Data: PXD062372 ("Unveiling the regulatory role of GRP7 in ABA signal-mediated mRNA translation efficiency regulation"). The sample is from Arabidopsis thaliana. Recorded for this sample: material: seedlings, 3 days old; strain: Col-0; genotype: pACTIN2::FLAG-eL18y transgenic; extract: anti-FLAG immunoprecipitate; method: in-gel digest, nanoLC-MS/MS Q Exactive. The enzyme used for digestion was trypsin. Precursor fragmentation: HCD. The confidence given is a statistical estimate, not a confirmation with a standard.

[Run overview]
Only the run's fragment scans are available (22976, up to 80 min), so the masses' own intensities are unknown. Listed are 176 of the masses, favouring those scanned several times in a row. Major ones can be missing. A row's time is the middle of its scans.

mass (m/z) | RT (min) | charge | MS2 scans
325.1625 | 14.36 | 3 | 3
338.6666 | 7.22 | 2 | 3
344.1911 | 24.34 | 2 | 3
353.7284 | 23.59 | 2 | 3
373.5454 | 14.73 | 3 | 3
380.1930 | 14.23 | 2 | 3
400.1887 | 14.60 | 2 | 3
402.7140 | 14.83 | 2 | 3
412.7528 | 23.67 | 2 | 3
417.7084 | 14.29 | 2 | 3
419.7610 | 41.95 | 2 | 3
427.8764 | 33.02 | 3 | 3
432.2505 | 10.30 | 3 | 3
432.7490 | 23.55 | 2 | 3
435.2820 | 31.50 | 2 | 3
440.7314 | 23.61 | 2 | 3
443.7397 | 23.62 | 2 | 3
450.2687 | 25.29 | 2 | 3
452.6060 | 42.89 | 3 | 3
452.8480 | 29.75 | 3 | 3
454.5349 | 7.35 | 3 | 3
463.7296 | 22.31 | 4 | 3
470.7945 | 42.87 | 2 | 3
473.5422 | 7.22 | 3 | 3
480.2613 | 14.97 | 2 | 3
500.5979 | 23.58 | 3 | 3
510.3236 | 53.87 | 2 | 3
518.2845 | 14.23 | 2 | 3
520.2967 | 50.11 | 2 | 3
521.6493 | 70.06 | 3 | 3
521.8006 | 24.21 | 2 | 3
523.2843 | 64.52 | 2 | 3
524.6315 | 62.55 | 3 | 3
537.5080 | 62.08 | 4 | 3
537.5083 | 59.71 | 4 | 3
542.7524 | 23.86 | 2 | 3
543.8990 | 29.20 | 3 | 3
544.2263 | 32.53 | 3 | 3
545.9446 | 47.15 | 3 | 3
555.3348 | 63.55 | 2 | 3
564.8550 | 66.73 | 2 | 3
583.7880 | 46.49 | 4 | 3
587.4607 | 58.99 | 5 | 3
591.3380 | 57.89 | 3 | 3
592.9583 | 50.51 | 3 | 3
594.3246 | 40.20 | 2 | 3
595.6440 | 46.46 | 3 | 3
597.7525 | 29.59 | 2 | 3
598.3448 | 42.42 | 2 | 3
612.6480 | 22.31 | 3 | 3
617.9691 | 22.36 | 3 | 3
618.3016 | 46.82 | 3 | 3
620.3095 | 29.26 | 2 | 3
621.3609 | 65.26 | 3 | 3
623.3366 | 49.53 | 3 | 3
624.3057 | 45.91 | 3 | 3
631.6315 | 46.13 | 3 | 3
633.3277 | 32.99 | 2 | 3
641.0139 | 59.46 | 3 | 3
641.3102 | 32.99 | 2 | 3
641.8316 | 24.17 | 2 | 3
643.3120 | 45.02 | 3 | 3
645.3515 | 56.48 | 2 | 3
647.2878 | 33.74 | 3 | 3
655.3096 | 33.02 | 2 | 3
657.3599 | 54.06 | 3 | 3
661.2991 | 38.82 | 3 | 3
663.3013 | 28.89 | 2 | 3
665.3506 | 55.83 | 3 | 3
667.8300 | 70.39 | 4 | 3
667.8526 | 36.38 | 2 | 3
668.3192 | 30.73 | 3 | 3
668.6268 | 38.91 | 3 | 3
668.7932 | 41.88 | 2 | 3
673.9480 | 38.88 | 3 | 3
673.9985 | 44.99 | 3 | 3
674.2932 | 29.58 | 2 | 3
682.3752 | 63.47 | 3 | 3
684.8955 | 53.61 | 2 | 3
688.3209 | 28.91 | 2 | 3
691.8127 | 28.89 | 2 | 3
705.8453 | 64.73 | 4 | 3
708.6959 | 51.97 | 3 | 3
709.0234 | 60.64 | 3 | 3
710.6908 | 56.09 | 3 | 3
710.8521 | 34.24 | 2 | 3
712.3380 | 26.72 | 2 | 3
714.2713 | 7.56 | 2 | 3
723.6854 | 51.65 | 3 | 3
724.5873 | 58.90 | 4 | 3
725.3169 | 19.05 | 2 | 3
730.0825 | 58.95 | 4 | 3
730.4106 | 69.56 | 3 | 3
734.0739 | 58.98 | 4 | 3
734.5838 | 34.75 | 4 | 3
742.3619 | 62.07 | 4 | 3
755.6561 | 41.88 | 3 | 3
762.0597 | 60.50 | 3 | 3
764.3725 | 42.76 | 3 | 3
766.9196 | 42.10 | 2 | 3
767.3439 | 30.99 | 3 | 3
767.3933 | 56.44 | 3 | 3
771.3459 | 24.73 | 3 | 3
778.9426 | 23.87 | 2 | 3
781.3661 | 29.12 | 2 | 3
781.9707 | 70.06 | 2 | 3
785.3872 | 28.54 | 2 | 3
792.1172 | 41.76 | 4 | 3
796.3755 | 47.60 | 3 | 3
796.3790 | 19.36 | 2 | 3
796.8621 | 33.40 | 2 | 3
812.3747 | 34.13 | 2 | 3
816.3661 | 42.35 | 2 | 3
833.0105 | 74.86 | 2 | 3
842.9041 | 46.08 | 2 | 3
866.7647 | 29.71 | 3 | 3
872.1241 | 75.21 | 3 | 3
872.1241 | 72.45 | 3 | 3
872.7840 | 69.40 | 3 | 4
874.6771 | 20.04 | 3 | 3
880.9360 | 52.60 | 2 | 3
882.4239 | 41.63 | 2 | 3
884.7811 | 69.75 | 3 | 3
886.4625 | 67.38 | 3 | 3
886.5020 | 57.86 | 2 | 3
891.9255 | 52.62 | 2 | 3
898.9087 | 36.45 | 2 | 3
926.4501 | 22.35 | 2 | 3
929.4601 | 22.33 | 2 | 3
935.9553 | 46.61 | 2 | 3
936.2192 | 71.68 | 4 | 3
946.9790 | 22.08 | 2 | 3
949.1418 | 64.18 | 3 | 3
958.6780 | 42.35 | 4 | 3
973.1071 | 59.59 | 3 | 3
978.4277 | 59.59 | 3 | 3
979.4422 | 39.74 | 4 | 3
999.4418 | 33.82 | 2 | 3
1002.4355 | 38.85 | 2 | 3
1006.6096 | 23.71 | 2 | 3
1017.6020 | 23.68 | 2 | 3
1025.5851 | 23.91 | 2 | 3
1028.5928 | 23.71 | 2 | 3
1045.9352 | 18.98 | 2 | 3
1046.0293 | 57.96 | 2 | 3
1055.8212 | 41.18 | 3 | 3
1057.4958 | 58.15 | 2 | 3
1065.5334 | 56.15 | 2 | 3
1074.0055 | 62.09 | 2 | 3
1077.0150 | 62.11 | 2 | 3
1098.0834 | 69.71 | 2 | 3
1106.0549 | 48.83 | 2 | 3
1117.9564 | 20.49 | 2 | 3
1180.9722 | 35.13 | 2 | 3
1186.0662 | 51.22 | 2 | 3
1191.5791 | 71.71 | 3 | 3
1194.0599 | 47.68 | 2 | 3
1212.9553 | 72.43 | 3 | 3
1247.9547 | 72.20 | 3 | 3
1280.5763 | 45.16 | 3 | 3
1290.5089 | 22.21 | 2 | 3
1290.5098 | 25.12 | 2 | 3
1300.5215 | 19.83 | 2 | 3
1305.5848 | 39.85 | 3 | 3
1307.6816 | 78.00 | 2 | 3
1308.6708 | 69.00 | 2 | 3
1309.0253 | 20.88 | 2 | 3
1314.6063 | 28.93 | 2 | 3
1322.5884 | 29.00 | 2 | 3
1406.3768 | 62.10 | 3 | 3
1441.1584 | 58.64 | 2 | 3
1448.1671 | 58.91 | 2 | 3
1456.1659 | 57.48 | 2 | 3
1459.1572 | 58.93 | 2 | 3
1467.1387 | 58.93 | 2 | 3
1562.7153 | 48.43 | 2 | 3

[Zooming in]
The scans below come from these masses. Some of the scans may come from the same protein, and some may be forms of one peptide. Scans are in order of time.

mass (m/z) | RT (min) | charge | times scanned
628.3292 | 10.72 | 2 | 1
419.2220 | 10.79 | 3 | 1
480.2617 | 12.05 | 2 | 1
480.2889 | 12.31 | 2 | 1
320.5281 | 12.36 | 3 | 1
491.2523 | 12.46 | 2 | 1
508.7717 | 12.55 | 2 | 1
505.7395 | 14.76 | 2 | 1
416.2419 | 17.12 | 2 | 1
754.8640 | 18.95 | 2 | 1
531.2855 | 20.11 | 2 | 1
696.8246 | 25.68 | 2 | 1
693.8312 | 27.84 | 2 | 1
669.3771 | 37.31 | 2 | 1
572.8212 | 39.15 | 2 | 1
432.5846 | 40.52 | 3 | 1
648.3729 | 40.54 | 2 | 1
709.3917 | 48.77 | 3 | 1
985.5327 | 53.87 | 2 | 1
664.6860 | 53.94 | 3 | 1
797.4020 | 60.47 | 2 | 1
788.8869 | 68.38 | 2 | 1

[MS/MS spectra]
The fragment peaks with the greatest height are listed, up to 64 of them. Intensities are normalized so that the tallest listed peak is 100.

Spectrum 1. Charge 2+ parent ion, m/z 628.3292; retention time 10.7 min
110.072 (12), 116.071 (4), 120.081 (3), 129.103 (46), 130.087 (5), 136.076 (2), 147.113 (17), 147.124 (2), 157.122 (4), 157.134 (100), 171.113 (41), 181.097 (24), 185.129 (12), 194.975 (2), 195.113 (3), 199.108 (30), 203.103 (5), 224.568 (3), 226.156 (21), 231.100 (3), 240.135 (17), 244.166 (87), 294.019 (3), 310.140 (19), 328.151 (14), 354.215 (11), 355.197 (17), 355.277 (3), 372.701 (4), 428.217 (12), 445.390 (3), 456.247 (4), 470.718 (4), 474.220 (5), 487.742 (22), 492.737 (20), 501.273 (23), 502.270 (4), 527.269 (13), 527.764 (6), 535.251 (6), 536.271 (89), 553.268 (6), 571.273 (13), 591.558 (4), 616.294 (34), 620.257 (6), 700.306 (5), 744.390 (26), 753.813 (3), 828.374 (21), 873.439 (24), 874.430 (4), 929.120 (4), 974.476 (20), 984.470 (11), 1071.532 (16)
Best hit: ALPTEKDEQPK
ID confidence: firm, 99%
Fragment annotation: y1-H2O = 129.103 | y1-NH3 = 130.087 | y1 = 147.113 | a2 = 157.134 | internal PT-CO = 171.113 | internal PT-H2O = 181.097 | b2 = 185.129 | internal PT = 199.108 | internal TE-CO = 203.103 | y2-H2O = 226.156 | internal TE = 231.100 | y2 = 244.166 | internal PTE-H2O = 310.140 | internal PTE = 328.151 | y3-H2O = 354.215 | y3-NH3 = 355.197 | y6++ = 372.701 | y7-H2O++ = 428.217 | internal PTEK = 456.247 | internal TEKD = 474.220 | y8++ = 487.742 | y4 = 501.273 | y9-H2O++ = 527.269 | y9-NH3++ = 527.764 | y9++ = 536.271 | internal PTEKD = 571.273 | y5 = 616.294 | y6 = 744.390 | y7 = 873.439 | y8 = 974.476 | y9 = 1071.532

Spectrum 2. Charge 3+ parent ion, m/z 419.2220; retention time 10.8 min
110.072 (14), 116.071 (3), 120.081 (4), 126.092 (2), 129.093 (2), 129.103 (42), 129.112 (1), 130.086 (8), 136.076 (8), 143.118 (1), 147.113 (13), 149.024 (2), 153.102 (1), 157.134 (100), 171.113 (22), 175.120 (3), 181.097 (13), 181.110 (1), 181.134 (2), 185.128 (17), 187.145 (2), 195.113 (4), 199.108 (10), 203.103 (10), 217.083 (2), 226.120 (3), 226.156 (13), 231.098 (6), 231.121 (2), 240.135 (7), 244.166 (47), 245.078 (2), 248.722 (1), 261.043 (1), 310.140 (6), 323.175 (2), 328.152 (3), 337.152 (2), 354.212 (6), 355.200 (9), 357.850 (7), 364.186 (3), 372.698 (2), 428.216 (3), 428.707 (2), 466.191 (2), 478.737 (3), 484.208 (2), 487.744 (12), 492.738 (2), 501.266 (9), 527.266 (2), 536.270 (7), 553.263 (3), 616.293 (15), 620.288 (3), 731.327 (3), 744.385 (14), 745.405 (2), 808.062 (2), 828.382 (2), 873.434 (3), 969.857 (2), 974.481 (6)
The same neutral mass as scan 1, in a different charge state and at about the same time. The peaks in common include that scan's y4, y5, y6, y6++, y7, y8, y8++ and y9++.
Best hit: ALPTEKDEQPK
ID confidence: firm, 99%
Fragment annotation: y1-H2O = 129.103 | y1-NH3 = 130.086 | y1 = 147.113 | a2 = 157.134 | internal PT-CO = 171.113 | internal PT-H2O = 181.097 | b2 = 185.128 | internal PT = 199.108 | internal TE-CO = 203.103 | internal DE-CO = 217.083 | internal QP = 226.120 | y2-H2O = 226.156 | internal TE = 231.098 | y2 = 244.166 | internal DE = 245.078 | internal PTE-H2O = 310.140 | internal PTE = 328.152 | y3-H2O = 354.212 | y3-NH3 = 355.200 | y9+++ = 357.850 | y6-NH3++ = 364.186 | y6++ = 372.698 | y7-H2O++ = 428.216 | y7-NH3++ = 428.707 | y8-H2O++ = 478.737 | y8++ = 487.744 | y4 = 501.266 | y9-H2O++ = 527.266 | y9++ = 536.270 | y5 = 616.293 | y6 = 744.385 | y7 = 873.434 | y8 = 974.481

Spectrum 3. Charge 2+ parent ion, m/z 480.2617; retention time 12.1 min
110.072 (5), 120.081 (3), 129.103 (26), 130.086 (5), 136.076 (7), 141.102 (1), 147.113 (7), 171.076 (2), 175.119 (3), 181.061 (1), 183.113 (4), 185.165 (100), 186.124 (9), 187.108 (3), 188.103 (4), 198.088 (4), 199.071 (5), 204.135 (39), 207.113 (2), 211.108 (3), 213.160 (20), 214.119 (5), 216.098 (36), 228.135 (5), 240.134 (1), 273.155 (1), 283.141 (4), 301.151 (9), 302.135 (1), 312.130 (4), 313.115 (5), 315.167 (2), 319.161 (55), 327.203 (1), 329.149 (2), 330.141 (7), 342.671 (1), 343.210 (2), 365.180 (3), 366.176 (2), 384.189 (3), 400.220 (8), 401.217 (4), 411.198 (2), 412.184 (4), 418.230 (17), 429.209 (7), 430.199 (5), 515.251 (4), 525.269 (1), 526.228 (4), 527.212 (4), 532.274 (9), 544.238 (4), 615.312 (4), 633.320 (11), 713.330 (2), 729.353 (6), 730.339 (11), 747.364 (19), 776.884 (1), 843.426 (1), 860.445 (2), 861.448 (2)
Best hit: VLNTNVDGK
ID confidence: firm, 99%
Fragment annotation: y1-H2O = 129.103 | y1-NH3 = 130.086 | y1 = 147.113 | a2 = 185.165 | y2-H2O = 186.124 | y2-NH3 = 187.108 | internal NT-CO = 188.103 | internal NT-H2O = 198.088 | y2 = 204.135 | b2 = 213.160 | internal NV = 214.119 | internal NT = 216.098 | internal LN = 228.135 | y3-H2O = 301.151 | y3-NH3 = 302.135 | internal NTN-H2O = 312.130 | internal TNV = 315.167 | y3 = 319.161 | b3 = 327.203 | internal NTN = 330.141 | y7-H2O++ = 365.180 | y4-H2O = 400.220 | y4 = 418.230 | internal NTNV = 429.209 | y5-NH3 = 515.251 | b5-NH3 = 525.269 | y5 = 532.274 | y6-H2O = 615.312 | y6 = 633.320 | y7-H2O = 729.353 | y7-NH3 = 730.339 | y7 = 747.364 | y8-NH3 = 843.426 | y8 = 860.445

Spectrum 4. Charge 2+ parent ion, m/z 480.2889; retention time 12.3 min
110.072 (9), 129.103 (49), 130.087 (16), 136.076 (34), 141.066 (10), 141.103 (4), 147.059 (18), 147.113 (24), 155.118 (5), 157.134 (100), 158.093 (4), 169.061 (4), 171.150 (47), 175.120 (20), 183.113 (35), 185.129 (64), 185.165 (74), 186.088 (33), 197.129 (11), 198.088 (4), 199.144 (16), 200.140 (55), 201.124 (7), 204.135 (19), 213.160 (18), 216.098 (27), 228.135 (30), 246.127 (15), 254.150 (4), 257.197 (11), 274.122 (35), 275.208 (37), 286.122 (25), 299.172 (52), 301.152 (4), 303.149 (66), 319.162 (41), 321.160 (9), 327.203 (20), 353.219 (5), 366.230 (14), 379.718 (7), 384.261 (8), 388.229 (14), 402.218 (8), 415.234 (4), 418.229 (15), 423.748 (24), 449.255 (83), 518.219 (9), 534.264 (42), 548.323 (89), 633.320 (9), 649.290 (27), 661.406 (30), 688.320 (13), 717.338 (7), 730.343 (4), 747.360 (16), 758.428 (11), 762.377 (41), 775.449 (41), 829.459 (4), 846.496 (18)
Best hit: LANIVC(+71.04)KK
ID confidence: good, 90%
Fragment annotation: y1-H2O = 129.103 | y1-NH3 = 130.087 | y1 = 147.113 | a2 = 157.134 | b2 = 185.129 | y2-H2O = 257.197 | y2 = 275.208 | b3 = 299.172 | internal NIV = 327.203 | y6-NH3++ = 379.718 | y6++ = 388.229 | internal VC(+71.04)K = 402.218 | y7-NH3++ = 415.234 | y7++ = 423.748 | y3 = 449.255 | y4 = 548.323 | y5 = 661.406 | y6-NH3 = 758.428 | y6 = 775.449 | y7-NH3 = 829.459 | y7 = 846.496

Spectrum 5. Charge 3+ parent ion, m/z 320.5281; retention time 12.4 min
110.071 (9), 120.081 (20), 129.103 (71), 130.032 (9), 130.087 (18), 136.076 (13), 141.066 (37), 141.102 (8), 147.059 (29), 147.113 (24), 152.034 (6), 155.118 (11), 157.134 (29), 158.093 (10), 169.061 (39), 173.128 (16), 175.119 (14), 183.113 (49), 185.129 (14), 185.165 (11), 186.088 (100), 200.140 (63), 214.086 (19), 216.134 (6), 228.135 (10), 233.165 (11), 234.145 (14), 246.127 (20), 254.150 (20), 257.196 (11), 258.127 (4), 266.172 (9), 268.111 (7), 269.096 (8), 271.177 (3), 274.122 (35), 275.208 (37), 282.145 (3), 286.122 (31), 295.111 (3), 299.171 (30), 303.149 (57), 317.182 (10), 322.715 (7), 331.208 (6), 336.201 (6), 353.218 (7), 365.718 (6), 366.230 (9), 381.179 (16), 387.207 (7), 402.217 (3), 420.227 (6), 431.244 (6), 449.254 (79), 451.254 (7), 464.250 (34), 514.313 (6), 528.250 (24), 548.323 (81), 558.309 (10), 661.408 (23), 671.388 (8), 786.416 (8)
Same neutral mass as scan 4, in a different charge state and at about the same time. The peaks in common include scan 4's b2, b3, y1, y2, y3, y4 and y5.
Best hit: LANIVC(+71.04)KK
ID confidence: good, 90%
Fragment annotation: y1-H2O = 129.103 | y1-NH3 = 130.087 | y1 = 147.113 | a2 = 157.134 | b2 = 185.129 | y2-H2O = 257.196 | a3 = 271.177 | y2 = 275.208 | b3-NH3 = 282.145 | b3 = 299.171 | y5++ = 331.208 | internal IVC(+71.04) = 387.207 | internal VC(+71.04)K = 402.217 | y3-H2O = 431.244 | y3 = 449.254 | y4 = 548.323 | y5 = 661.408

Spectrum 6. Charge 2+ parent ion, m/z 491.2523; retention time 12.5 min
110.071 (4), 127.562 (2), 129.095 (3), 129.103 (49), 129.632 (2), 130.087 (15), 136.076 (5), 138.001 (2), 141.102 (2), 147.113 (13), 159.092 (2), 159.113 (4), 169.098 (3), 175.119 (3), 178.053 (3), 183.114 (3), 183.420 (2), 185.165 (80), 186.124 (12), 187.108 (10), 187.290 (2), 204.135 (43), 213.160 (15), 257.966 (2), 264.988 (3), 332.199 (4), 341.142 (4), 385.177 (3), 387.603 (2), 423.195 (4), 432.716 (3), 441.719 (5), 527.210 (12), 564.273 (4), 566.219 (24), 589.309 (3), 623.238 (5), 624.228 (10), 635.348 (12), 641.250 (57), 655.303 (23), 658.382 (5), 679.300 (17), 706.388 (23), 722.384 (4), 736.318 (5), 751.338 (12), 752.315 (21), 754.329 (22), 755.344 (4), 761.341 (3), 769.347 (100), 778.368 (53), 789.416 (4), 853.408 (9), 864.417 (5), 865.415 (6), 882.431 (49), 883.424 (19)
Relative to scan 3, the neutral mass is about 21.98 Da heavier. Shared peaks include that scan's b2, y1 and y2. Moved by the same mass: scan 3's y3 to 341.142, y6 to 655.303, y7 to 769.347, y8 to 882.431.
Best hit: VLNTNVDGK with a sodium ion in place of a proton (+21.982 Da) (unlocalised)
ID confidence: good, 90%
Fragment annotation: y1-H2O = 129.103 | y1-NH3 = 130.087 | y1 = 147.113 | a2 = 185.165 | y2-H2O = 186.124 | y2-NH3 = 187.108 | y2 = 204.135 | b2 = 213.160 | y3 = 341.142 | y7++ = 385.177 | y8-H2O++ = 432.716 | y8++ = 441.719 | y6 = 655.303 | y7-H2O = 751.338 | y7-NH3 = 752.315 | b7-NH3 = 761.341 | y7 = 769.347 | b7 = 778.368 | y8-H2O = 864.417 | y8 = 882.431

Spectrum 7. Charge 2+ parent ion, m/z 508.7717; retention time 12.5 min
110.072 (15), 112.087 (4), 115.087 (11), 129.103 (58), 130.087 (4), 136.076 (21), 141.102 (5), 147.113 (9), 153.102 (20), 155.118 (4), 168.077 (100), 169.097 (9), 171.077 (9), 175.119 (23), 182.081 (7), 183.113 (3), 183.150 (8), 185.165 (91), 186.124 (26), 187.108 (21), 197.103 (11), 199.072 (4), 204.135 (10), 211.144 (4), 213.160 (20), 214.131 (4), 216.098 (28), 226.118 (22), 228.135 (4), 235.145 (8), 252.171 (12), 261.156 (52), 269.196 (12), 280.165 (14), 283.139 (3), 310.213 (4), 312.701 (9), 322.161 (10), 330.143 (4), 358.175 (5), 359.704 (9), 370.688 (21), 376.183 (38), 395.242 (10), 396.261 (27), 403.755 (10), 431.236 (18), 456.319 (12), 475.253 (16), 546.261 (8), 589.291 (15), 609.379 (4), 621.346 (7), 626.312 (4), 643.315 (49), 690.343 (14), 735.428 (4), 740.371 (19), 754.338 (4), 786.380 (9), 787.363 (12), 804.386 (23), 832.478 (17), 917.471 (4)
Against scan 3, the neutral mass is about 57.02 Da heavier. Shared peaks include that scan's b2, y1 and y2. Moved by the same mass: that scan's y3 to 376.183, y4 to 475.253, y5 to 589.291, y6 to 690.343, y7 to 804.386.
Best hit: VLNTNVD(+57.02)GK
ID confidence: fair, 75%
Fragment annotation: y1-H2O = 129.103 | y1-NH3 = 130.087 | y1 = 147.113 | a2 = 185.165 | y2-H2O = 186.124 | y2-NH3 = 187.108 | y2 = 204.135 | b2 = 213.160 | internal NTN = 330.143 | y3-H2O = 358.175 | y3 = 376.183 | y4 = 475.253 | y5 = 589.291 | y6 = 690.343 | y7-H2O = 786.380 | y7-NH3 = 787.363 | y7 = 804.386 | y8 = 917.471

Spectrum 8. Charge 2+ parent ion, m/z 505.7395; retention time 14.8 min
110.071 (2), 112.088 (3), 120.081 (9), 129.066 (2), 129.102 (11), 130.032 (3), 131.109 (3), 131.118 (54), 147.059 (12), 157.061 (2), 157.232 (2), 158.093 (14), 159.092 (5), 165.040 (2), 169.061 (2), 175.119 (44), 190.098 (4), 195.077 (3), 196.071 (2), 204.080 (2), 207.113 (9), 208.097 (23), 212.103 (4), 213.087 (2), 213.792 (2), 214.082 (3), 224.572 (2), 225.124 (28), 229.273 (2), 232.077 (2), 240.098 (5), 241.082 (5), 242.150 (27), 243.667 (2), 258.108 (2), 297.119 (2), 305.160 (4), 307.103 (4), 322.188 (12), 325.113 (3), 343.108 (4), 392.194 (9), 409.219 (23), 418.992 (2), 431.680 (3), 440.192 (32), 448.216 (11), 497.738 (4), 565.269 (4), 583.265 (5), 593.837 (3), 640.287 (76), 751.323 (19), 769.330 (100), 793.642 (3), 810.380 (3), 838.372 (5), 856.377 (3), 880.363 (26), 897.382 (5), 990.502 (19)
Best hit: LQEGC(+71.04)SFR
ID confidence: good, 90%
Fragment annotation: imm(R-NH3) = 112.088 | imm(F) = 120.081 | y1-NH3 = 158.093 | y1 = 175.119 | internal GC(+71.04)-CO = 204.080 | b2-NH3 = 225.124 | internal GC(+71.04) = 232.077 | internal QE-H2O = 240.098 | b2 = 242.150 | internal QE = 258.108 | y2-NH3 = 305.160 | y2 = 322.188 | y3-NH3 = 392.194 | y3 = 409.219 | y7-H2O++ = 440.192 | y4 = 583.265 | y5 = 640.287 | y6-H2O = 751.323 | y6 = 769.330 | y7-NH3 = 880.363 | y7 = 897.382

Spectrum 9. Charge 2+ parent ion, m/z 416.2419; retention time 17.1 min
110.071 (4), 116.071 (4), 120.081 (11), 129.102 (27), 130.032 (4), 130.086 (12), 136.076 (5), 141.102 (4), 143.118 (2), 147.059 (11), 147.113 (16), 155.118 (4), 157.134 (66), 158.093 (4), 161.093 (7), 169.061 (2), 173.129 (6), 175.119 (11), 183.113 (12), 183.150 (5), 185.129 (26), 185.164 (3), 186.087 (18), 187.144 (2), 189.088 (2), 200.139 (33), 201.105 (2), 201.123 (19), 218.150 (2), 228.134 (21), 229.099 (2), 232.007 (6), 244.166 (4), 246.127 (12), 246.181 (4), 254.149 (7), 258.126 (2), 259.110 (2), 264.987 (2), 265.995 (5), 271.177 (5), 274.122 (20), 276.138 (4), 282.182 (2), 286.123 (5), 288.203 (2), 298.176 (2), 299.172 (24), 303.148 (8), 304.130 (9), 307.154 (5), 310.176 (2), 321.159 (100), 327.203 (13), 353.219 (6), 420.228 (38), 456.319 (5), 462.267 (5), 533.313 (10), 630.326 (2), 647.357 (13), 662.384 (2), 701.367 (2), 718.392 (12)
Compared with scan 5, this peptide measures about 128.09 Da lighter. Shared peaks include scan 5's b2, b3 and y1. Shifted by that mass: scan 5's y3 to 321.159 (y2 here), y4 to 420.228 (y3 here), y5 to 533.313 (y4 here).
Best hit: LANIVC(+71.04)K
ID confidence: fair, 75%
Fragment annotation: y1-H2O = 129.102 | y1-NH3 = 130.086 | y1 = 147.113 | a2 = 157.134 | internal AN-CO = 158.093 | b2 = 185.129 | internal AN = 186.087 | internal NI-CO = 200.139 | internal NI = 228.134 | internal VC(+71.04)-CO = 246.127 | a3 = 271.177 | internal VC(+71.04) = 274.122 | b3 = 299.172 | y2-H2O = 303.148 | y2-NH3 = 304.130 | y2 = 321.159 | internal NIV = 327.203 | y3 = 420.228 | y4 = 533.313 | y5-NH3 = 630.326 | y5 = 647.357 | y6-NH3 = 701.367 | y6 = 718.392

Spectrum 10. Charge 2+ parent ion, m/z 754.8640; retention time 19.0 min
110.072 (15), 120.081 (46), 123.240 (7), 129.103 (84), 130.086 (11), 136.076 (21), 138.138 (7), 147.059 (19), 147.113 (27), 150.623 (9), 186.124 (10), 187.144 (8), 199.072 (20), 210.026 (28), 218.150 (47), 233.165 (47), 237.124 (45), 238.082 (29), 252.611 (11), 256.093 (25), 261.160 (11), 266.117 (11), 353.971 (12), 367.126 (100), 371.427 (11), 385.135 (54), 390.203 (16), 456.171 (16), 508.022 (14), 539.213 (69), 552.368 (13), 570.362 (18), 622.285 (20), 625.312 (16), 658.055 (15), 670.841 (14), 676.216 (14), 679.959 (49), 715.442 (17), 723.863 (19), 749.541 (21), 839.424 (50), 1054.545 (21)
Best hit: no reliable match

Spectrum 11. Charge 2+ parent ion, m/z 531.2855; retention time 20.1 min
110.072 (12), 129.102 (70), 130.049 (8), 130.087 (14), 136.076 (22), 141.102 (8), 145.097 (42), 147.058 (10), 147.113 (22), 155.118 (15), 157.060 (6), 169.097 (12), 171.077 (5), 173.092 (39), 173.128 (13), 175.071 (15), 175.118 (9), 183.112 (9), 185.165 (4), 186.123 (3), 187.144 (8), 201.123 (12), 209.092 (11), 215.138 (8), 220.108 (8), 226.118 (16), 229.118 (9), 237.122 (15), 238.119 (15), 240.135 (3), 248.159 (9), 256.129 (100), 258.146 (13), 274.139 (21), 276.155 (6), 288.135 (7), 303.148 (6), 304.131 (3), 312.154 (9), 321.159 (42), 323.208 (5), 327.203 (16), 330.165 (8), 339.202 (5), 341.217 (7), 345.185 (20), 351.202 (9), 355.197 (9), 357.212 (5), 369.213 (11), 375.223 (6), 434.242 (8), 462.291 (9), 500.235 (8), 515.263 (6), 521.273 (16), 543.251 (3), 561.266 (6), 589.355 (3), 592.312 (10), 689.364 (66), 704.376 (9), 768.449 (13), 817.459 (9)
Best hit: TATVPASLC(+71.04)K
ID confidence: good, 90%
Fragment annotation: y1-H2O = 129.102 | y1-NH3 = 130.087 | internal PA-CO = 141.102 | a2 = 145.097 | y1 = 147.113 | internal PA = 169.097 | b2 = 173.092 | internal TV-CO = 173.128 | internal TV-H2O = 183.112 | internal TV = 201.123 | b3-H2O = 256.129 | b3 = 274.139 | internal LC(+71.04) = 288.135 | y2-H2O = 303.148 | y2-NH3 = 304.131 | y2 = 321.159 | y6++ = 345.185 | b4-H2O = 355.197 | internal ATVP = 369.213 | y3 = 434.242 | y4 = 521.273 | y5 = 592.312 | y6 = 689.364

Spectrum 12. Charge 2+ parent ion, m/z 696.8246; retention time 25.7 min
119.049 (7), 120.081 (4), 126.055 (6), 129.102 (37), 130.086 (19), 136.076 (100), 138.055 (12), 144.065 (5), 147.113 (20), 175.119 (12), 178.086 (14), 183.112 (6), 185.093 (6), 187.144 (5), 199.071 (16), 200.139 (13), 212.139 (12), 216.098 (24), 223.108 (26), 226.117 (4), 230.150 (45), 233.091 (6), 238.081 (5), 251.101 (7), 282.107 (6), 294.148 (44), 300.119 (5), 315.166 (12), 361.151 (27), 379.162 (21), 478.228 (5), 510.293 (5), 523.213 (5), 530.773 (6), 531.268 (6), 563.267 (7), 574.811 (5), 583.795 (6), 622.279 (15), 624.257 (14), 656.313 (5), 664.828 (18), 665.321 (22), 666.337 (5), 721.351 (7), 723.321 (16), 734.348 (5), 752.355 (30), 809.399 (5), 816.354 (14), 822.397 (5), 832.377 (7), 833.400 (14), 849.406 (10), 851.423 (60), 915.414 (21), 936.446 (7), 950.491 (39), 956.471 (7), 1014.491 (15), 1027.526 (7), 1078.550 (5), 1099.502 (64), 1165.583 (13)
Best hit: YSQVVSNALDM(+15.99)K with a sodium ion in place of a proton (+21.982 Da) (unlocalised)
ID confidence: good, 90%
Fragment annotation: y1-H2O = 129.102 | y1-NH3 = 130.086 | imm(Y) = 136.076 | y1 = 147.113 | internal SQ = 216.098 | a2 = 223.108 | y2-CH4SO = 230.150 | b2-H2O = 233.091 | b2 = 251.101 | y2 = 294.148 | internal SQV = 315.166 | b3-H2O = 361.151 | b3 = 379.162 | b4 = 478.228 | y10-NH3++ = 563.267 | p-CH4SO++ = 664.828 | y6-CH4SO = 665.321 | y7-CH4SO = 752.355 | y7 = 816.354 | b8-NH3 = 832.377 | b8 = 849.406 | y8-CH4SO = 851.423 | y8 = 915.414 | y9-CH4SO = 950.491 | y9 = 1014.491 | y10-CH4SO = 1078.550 | b10 = 1099.502 | y11-CH4SO = 1165.583

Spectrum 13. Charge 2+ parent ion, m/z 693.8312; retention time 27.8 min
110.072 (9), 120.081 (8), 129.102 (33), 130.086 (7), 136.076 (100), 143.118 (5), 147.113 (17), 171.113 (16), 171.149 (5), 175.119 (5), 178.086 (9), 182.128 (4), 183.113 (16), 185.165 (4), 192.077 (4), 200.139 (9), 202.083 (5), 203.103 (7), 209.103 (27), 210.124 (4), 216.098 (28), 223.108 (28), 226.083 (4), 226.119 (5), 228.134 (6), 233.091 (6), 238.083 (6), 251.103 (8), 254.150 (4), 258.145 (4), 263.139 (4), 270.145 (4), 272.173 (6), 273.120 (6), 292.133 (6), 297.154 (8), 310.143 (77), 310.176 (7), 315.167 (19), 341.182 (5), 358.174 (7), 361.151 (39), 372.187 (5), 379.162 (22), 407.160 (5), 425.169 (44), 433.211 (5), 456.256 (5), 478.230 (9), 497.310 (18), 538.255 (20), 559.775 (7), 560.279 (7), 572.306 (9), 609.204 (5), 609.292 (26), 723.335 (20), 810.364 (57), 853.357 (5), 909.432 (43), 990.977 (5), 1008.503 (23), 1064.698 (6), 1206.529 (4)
Against scan 12, this peptide measures about 5.99 Da lighter. Shared peaks include scan 12's b2, b3, b4 and y1. Moved by the same mass: that scan's y7 to 810.364, y8 to 909.432, y9 to 1008.503.
Best hit: YSQVVSNALDM(+31.99)K
ID confidence: good, 90%
Fragment annotation: y1-H2O = 129.102 | y1-NH3 = 130.086 | imm(Y) = 136.076 | y1 = 147.113 | internal QV-CO = 200.139 | internal SN = 202.083 | internal SQ = 216.098 | a2 = 223.108 | internal QV = 228.134 | b2-H2O = 233.091 | b2 = 251.103 | internal SNA = 273.120 | y2-H2O = 292.133 | internal SQV-H2O = 297.154 | y2 = 310.143 | internal SQV = 315.167 | b3-H2O = 361.151 | internal VSNA = 372.187 | b3 = 379.162 | y3-H2O = 407.160 | y3 = 425.169 | b4 = 478.230 | y4 = 538.255 | y10-H2O++ = 559.775 | y10-H2O++ iso1 = 560.279 | y5 = 609.292 | y6 = 723.335 | y7 = 810.364 | y8 = 909.432 | y9 = 1008.503

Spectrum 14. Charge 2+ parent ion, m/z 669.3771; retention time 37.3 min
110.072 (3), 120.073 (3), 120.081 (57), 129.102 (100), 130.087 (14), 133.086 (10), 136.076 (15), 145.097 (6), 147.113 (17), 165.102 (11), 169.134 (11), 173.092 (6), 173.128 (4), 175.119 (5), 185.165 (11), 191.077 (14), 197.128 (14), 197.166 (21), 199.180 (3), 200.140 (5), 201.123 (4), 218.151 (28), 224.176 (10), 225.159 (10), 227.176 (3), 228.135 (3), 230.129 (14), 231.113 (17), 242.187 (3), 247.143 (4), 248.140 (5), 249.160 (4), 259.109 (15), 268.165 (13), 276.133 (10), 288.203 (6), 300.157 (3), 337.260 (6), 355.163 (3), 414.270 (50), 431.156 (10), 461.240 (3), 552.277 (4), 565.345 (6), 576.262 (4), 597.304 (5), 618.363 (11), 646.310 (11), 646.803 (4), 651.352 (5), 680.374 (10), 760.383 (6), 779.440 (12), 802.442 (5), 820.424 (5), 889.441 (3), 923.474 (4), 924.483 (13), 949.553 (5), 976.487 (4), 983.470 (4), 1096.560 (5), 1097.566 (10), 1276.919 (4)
Best hit: KLLYSDGFPVAK
ID confidence: firm, 99%
Fragment annotation: imm(F) = 120.081 | y1-H2O = 129.102 | y1-NH3 = 130.087 | imm(Y) = 136.076 | y1 = 147.113 | y2-H2O = 200.140 | y2-NH3 = 201.123 | y2 = 218.151 | b2-H2O = 224.176 | b2-NH3 = 225.159 | b2 = 242.187 | internal PVA = 268.165 | b3-H2O = 337.260 | y4 = 414.270 | y6 = 618.363 | b7-NH3 = 760.383 | y8 = 820.424 | b8 = 924.483 | y9 = 983.470 | y10 = 1096.560

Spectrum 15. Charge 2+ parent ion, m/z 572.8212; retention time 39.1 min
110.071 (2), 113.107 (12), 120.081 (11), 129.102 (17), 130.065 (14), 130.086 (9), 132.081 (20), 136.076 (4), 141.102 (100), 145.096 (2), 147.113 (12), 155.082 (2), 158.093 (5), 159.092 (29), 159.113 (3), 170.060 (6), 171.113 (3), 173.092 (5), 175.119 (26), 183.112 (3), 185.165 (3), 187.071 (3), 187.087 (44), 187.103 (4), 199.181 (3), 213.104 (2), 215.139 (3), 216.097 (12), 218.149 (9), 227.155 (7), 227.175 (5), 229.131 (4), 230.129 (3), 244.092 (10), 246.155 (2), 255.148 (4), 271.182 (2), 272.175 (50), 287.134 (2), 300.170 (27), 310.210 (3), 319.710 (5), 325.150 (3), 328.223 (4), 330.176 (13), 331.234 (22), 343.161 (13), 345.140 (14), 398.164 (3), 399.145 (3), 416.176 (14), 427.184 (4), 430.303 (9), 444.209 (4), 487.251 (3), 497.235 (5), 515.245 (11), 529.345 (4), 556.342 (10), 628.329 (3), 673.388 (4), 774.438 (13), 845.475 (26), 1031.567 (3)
Best hit: LWATNEVLAK
ID confidence: firm, 99%
Fragment annotation: y1-H2O = 129.102 | y1-NH3 = 130.086 | y1 = 147.113 | imm(W) = 159.092 | y2 = 218.149 | a2 = 272.175 | internal ATN = 287.134 | b2 = 300.170 | internal NEV-H2O = 325.150 | y3 = 331.234 | internal NEV = 343.161 | internal TNE = 345.140 | internal ATNE = 416.176 | y4 = 430.303 | internal TNEV = 444.209 | y6 = 673.388 | y7 = 774.438 | y8 = 845.475 | y9 = 1031.567

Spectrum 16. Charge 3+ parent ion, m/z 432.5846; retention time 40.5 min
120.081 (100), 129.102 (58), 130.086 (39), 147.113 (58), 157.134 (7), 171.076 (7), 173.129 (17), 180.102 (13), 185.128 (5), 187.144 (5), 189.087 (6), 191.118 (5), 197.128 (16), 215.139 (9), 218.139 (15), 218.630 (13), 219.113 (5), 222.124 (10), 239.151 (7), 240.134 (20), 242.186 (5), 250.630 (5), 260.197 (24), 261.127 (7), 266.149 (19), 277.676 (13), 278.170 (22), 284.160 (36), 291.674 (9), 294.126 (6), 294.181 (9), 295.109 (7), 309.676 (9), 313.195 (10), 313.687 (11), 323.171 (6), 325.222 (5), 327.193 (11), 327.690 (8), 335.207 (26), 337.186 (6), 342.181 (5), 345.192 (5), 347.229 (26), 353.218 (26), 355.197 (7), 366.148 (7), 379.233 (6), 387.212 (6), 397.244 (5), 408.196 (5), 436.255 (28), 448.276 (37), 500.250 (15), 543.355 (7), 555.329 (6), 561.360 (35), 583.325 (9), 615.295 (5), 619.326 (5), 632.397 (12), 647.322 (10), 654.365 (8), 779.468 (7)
Best hit: QKIM(+15.99)FALTSIK
ID confidence: firm, 99%
Fragment annotation: b2-H2O++ = 120.081 | y1-H2O = 129.102 | y1-NH3 = 130.086 | y1 = 147.113 | internal AL-CO = 157.134 | internal TS-H2O = 171.076 | internal AL = 185.128 | internal LT-CO = 187.144 | internal TS = 189.087 | internal FA-CO = 191.118 | internal LT-H2O = 197.128 | internal LT = 215.139 | internal FA = 219.113 | b2-H2O = 239.151 | b2-NH3 = 240.134 | y2-H2O = 242.186 | b4-NH3++ = 250.630 | y2 = 260.197 | internal IM(+15.99) = 261.127 | internal M(+15.99)F = 295.109 | y3 = 347.229 | b3-NH3 = 353.218 | internal M(+15.99)FA = 366.148 | internal IM(+15.99)F = 408.196 | y4 = 448.276 | b4-NH3 = 500.250 | y5-H2O = 543.355 | y5 = 561.360 | y6 = 632.397 | b5-NH3 = 647.322 | y7 = 779.468

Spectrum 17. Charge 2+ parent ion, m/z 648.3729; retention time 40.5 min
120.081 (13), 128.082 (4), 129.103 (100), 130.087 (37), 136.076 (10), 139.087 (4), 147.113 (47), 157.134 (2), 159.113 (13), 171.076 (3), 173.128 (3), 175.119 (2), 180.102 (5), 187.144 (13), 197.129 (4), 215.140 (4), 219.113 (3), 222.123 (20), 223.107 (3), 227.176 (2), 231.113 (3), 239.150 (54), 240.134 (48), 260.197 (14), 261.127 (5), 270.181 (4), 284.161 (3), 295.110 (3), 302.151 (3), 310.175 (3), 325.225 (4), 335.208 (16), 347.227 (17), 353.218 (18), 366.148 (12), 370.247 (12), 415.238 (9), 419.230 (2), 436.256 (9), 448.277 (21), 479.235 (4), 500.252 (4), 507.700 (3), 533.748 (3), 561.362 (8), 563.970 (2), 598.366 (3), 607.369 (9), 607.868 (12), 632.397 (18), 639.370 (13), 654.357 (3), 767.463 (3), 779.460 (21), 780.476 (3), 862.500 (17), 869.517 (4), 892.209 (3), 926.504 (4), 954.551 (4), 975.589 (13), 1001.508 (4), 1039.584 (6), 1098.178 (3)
Same neutral mass as scan 16, at another charge and at about the same time. Recurring here: scan 16's y1, y2, y3, y4, y5, y6 and y7.
Best hit: QKIM(+15.99)FALTSIK
ID confidence: firm, 99%
Fragment annotation: imm(F) = 120.081 | y1-H2O = 129.103 | y1-NH3 = 130.087 | y1 = 147.113 | internal LT-CO = 187.144 | internal LT-H2O = 197.129 | internal LT = 215.140 | internal FA = 219.113 | b2-H2O = 239.150 | b2-NH3 = 240.134 | y2 = 260.197 | internal IM(+15.99) = 261.127 | internal M(+15.99)F = 295.110 | y3 = 347.227 | b3-NH3 = 353.218 | internal M(+15.99)FA = 366.148 | b3 = 370.247 | y4 = 448.277 | internal IM(+15.99)FA = 479.235 | b4-NH3 = 500.252 | y5 = 561.362 | y6 = 632.397 | p-H2O++ = 639.370 | y7 = 779.460 | y8-CH4SO = 862.500 | y8 = 926.504 | y9-CH4SO = 975.589 | y9 = 1039.584

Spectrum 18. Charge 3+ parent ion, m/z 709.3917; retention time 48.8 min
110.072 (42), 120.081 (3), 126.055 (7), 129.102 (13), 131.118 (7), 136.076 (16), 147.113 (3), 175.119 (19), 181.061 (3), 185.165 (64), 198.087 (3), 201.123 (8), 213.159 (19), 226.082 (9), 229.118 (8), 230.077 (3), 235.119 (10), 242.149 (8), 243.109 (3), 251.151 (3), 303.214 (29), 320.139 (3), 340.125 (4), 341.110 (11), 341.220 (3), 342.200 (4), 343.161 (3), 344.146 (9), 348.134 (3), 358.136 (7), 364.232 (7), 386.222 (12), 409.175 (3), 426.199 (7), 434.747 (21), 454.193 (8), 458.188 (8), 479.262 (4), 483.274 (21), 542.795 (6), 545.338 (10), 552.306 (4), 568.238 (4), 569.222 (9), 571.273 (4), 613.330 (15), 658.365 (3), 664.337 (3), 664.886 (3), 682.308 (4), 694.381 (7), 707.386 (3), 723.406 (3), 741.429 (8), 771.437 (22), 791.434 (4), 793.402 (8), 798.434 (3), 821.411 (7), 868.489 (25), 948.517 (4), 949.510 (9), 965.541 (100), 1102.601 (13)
Best hit: VLQNDIDLLHPPPELEKR
ID confidence: firm, 99%
Fragment annotation: imm(H) = 110.072 | y1 = 175.119 | a2 = 185.165 | internal DI-CO = 201.123 | b2 = 213.159 | internal DI = 229.118 | internal ND = 230.077 | internal HP = 235.119 | internal LQ = 242.149 | internal QN = 243.109 | internal LH = 251.151 | y2 = 303.214 | b3 = 341.220 | internal IDL = 342.200 | internal NDI = 343.161 | internal DID = 344.146 | internal QND = 358.136 | internal LLH = 364.232 | y6++ = 386.222 | y7++ = 434.747 | internal NDID = 458.188 | internal DLLH = 479.262 | y8++ = 483.274 | y9-H2O++ = 542.795 | y4 = 545.338 | y11++ = 664.886 | internal PPELEK = 694.381 | y6 = 771.437 | y7 = 868.489 | y8-NH3 = 948.517 | y8 = 965.541 | y9 = 1102.601

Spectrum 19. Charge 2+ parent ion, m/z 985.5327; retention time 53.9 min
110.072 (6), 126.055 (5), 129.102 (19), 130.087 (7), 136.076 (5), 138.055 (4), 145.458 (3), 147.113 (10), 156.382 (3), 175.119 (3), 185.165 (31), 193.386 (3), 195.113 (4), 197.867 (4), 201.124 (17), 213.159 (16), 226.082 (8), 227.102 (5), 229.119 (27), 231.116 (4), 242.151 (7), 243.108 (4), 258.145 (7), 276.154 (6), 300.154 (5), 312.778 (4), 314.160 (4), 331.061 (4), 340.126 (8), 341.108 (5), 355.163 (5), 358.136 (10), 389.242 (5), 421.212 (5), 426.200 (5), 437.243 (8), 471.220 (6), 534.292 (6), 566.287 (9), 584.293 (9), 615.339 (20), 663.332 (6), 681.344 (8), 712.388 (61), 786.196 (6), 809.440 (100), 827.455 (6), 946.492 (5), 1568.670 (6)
Against scan 18, the neutral mass is about 156.10 Da lighter. The peaks in common include scan 18's b2. Moved by the same mass: scan 18's y2 to 147.113 (y1 here), y4 to 389.242 (y3 here), y6 to 615.339 (y5 here), y7 to 712.388 (y6 here), y8 to 809.440 (y7 here).
Best hit: VLQNDIDLLHPPPELEK
ID confidence: firm, 99%
Fragment annotation: imm(H) = 110.072 | y1-H2O = 129.102 | y1-NH3 = 130.087 | y1 = 147.113 | a2 = 185.165 | internal PP = 195.113 | internal DI-CO = 201.124 | b2 = 213.159 | internal PE = 227.102 | internal DI = 229.119 | internal LQ = 242.151 | internal QN = 243.108 | y2-H2O = 258.145 | y2 = 276.154 | internal QND = 358.136 | y3 = 389.242 | b4-H2O = 437.243 | internal LQND = 471.220 | internal PPPEL = 534.292 | y5 = 615.339 | internal PPPELE = 663.332 | y6 = 712.388 | y7 = 809.440 | y8 = 946.492

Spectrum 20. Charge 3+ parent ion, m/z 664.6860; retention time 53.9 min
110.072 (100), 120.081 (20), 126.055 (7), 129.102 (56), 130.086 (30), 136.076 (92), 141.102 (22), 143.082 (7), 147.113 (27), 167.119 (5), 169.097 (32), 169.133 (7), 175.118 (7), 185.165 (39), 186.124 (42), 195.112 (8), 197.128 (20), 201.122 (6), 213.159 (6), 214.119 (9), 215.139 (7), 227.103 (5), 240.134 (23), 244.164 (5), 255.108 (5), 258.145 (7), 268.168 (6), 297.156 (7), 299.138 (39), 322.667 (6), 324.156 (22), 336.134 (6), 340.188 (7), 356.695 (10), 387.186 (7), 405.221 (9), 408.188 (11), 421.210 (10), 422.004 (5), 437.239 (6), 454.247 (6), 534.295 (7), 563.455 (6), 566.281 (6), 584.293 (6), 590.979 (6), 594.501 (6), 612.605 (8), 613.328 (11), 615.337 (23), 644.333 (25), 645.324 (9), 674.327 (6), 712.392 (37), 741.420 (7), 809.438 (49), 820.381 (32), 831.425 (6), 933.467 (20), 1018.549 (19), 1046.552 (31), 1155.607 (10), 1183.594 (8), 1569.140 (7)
Relative to scan 19, the neutral mass is about 21.99 Da heavier. Recurring here: scan 19's b2, y1, y5, y6 and y7.
Best hit: VLQNDIDLLHPPPELEK, carrying a sodium ion in place of a proton (+21.982 Da) at an undetermined site
ID confidence: good, 90%
Fragment annotation: imm(H) = 110.072 | y1-H2O = 129.102 | y1-NH3 = 130.086 | y1 = 147.113 | a2 = 185.165 | b2 = 213.159 | y2-H2O = 258.145 | internal PPE = 324.156 | internal PEL = 340.188 | y6++ = 356.695 | y7++ = 405.221 | internal PPPE = 421.210 | internal PPEL = 437.239 | internal PPPEL = 534.295 | internal PPELE = 566.281 | y5 = 615.337 | y6 = 712.392 | y7 = 809.438 | b7 = 820.381 | b8 = 933.467 | a9 = 1018.549 | b9 = 1046.552 | a10 = 1155.607 | b10 = 1183.594

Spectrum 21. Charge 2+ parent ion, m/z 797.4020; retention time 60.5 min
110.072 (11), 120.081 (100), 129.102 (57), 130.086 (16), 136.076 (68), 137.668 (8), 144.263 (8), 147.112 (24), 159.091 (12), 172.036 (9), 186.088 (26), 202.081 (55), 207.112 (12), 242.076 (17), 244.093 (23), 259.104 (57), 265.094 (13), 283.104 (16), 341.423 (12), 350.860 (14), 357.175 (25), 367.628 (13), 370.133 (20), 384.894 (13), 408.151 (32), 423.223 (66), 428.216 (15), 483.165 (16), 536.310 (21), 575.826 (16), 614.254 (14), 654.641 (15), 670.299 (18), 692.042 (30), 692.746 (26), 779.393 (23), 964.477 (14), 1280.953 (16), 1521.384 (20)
Best hit: SNGQMLAINEIFEK
ID confidence: good, 90%
Fragment annotation: imm(F) = 120.081 | y1-H2O = 129.102 | y1-NH3 = 130.086 | y1 = 147.112 | internal GQ = 186.088 | b2 = 202.081 | b3-NH3 = 242.076 | internal NE = 244.093 | b3 = 259.104 | internal INE = 357.175 | b4-NH3 = 370.133 | y3 = 423.223 | internal AINE = 428.216 | y4 = 536.310 | b6-NH3 = 614.254 | y6 = 779.393

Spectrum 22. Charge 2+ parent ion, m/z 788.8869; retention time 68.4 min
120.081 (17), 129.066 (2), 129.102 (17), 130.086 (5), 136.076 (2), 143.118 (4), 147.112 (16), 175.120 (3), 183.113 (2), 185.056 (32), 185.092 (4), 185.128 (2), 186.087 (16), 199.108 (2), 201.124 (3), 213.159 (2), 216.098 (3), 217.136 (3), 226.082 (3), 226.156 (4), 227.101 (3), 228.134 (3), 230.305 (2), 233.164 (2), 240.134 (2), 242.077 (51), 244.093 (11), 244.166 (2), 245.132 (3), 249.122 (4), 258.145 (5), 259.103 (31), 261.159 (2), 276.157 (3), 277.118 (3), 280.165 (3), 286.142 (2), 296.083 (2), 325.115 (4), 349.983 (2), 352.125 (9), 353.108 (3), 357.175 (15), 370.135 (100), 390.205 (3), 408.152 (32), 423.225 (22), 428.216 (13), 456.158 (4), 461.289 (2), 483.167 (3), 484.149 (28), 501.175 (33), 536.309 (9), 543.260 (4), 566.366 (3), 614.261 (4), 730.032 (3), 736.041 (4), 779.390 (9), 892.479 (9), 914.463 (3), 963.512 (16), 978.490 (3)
Against scan 21, the neutral mass is about 17.03 Da lighter. Recurring here: that scan's y1, y3, y4 and y6. Moved by the same mass: scan 21's b2 to 185.056, b3 to 242.077.
Best hit: SN(-17.03)GQMLAINEIFEK
ID confidence: fair, 70%
Fragment annotation: imm(F) = 120.081 | y1-H2O = 129.102 | y1-NH3 = 130.086 | y1 = 147.112 | b2 = 185.056 | internal LA = 185.128 | internal GQ = 186.087 | internal NE-CO = 216.098 | internal ML-CO = 217.136 | internal NE-H2O = 226.082 | internal IN = 228.134 | internal IF-CO = 233.164 | b3 = 242.077 | internal NE = 244.093 | internal ML = 245.132 | internal FE-CO = 249.122 | y2-H2O = 258.145 | internal IF = 261.159 | y2 = 276.157 | internal FE = 277.118 | b4-H2O = 352.125 | b4-NH3 = 353.108 | internal INE = 357.175 | b4 = 370.135 | internal EIF = 390.205 | y3 = 423.225 | internal AINE = 428.216 | b5-H2O = 483.167 | b5-NH3 = 484.149 | b5 = 501.175 | y4 = 536.309 | b6 = 614.261 | y6 = 779.390 | y7 = 892.479 | y8 = 963.512

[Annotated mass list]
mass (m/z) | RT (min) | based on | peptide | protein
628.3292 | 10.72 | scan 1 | ALPTEKDEQPK | RPL18AD
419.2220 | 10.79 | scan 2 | ALPTEKDEQPK | RPL18AD
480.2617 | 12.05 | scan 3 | VLNTNVDGK | RPS18A
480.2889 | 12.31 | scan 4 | LANIVC(+71.04)KK | RPS18A
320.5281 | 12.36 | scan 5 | LANIVC(+71.04)KK | RPS18A
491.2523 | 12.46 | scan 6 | VLNTNVDGK plus a sodium ion in place of a proton (+21.982 Da), site not determined | RPS18A
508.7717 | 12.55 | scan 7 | VLNTNVD(+57.02)GK (uncertain) | RPS18A, if the peptide is right
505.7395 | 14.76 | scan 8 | LQEGC(+71.04)SFR | RPS27D
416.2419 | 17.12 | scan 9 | LANIVC(+71.04)K (uncertain) | RPS18A, if the peptide is right
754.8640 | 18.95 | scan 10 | unknown | -
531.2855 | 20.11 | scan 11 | TATVPASLC(+71.04)K | RPL18AD
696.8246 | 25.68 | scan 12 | YSQVVSNALDM(+15.99)K with a sodium ion in place of a proton (+21.982 Da); the site is not settled | RPS18A
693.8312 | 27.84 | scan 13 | YSQVVSNALDM(+31.99)K | RPS18A
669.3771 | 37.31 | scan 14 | KLLYSDGFPVAK | DAP
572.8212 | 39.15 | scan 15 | LWATNEVLAK | RPL18AD
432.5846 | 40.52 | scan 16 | QKIM(+15.99)FALTSIK | RPS18A
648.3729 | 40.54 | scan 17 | QKIM(+15.99)FALTSIK | RPS18A
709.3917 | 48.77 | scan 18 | VLQNDIDLLHPPPELEKR | RPS27D
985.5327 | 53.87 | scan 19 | VLQNDIDLLHPPPELEK | RPS27D
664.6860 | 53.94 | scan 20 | VLQNDIDLLHPPPELEK with a sodium ion in place of a proton (+21.982 Da); the site is not settled | RPS27D
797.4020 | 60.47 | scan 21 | SNGQMLAINEIFEK | RPL18AD (or a close relative)
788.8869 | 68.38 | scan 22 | SN(-17.03)GQMLAINEIFEK (uncertain) | RPL18AD (or a close relative), if the peptide is right

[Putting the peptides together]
- Scans 1, 2, 11, 15 and 21: 4 peptides of Large ribosomal subunit protein eL20w (RPL18AD, Q8L7K0). These scans cover residues 15-25, 31-40, 56-69 and 128-137 of its 178 residues. 1 of the peptides could also come from a close relative. Scan 22 may belong here too.
- Scans 3, 4, 5, 6, 12, 13, 16 and 17: 4 peptides of Small ribosomal subunit protein uS13z/uS13y/uS13x (RPS18A, P34788). These scans cover residues 15-34, 40-47 and 95-106 of its 152 residues. Scans 7 and 9 may belong here too.
- Scans 8, 18, 19 and 20: 3 peptides of Small ribosomal subunit protein eS27w (RPS27D, Q8L953). These scans cover residues 2-19 and 75-82 of its 84 residues.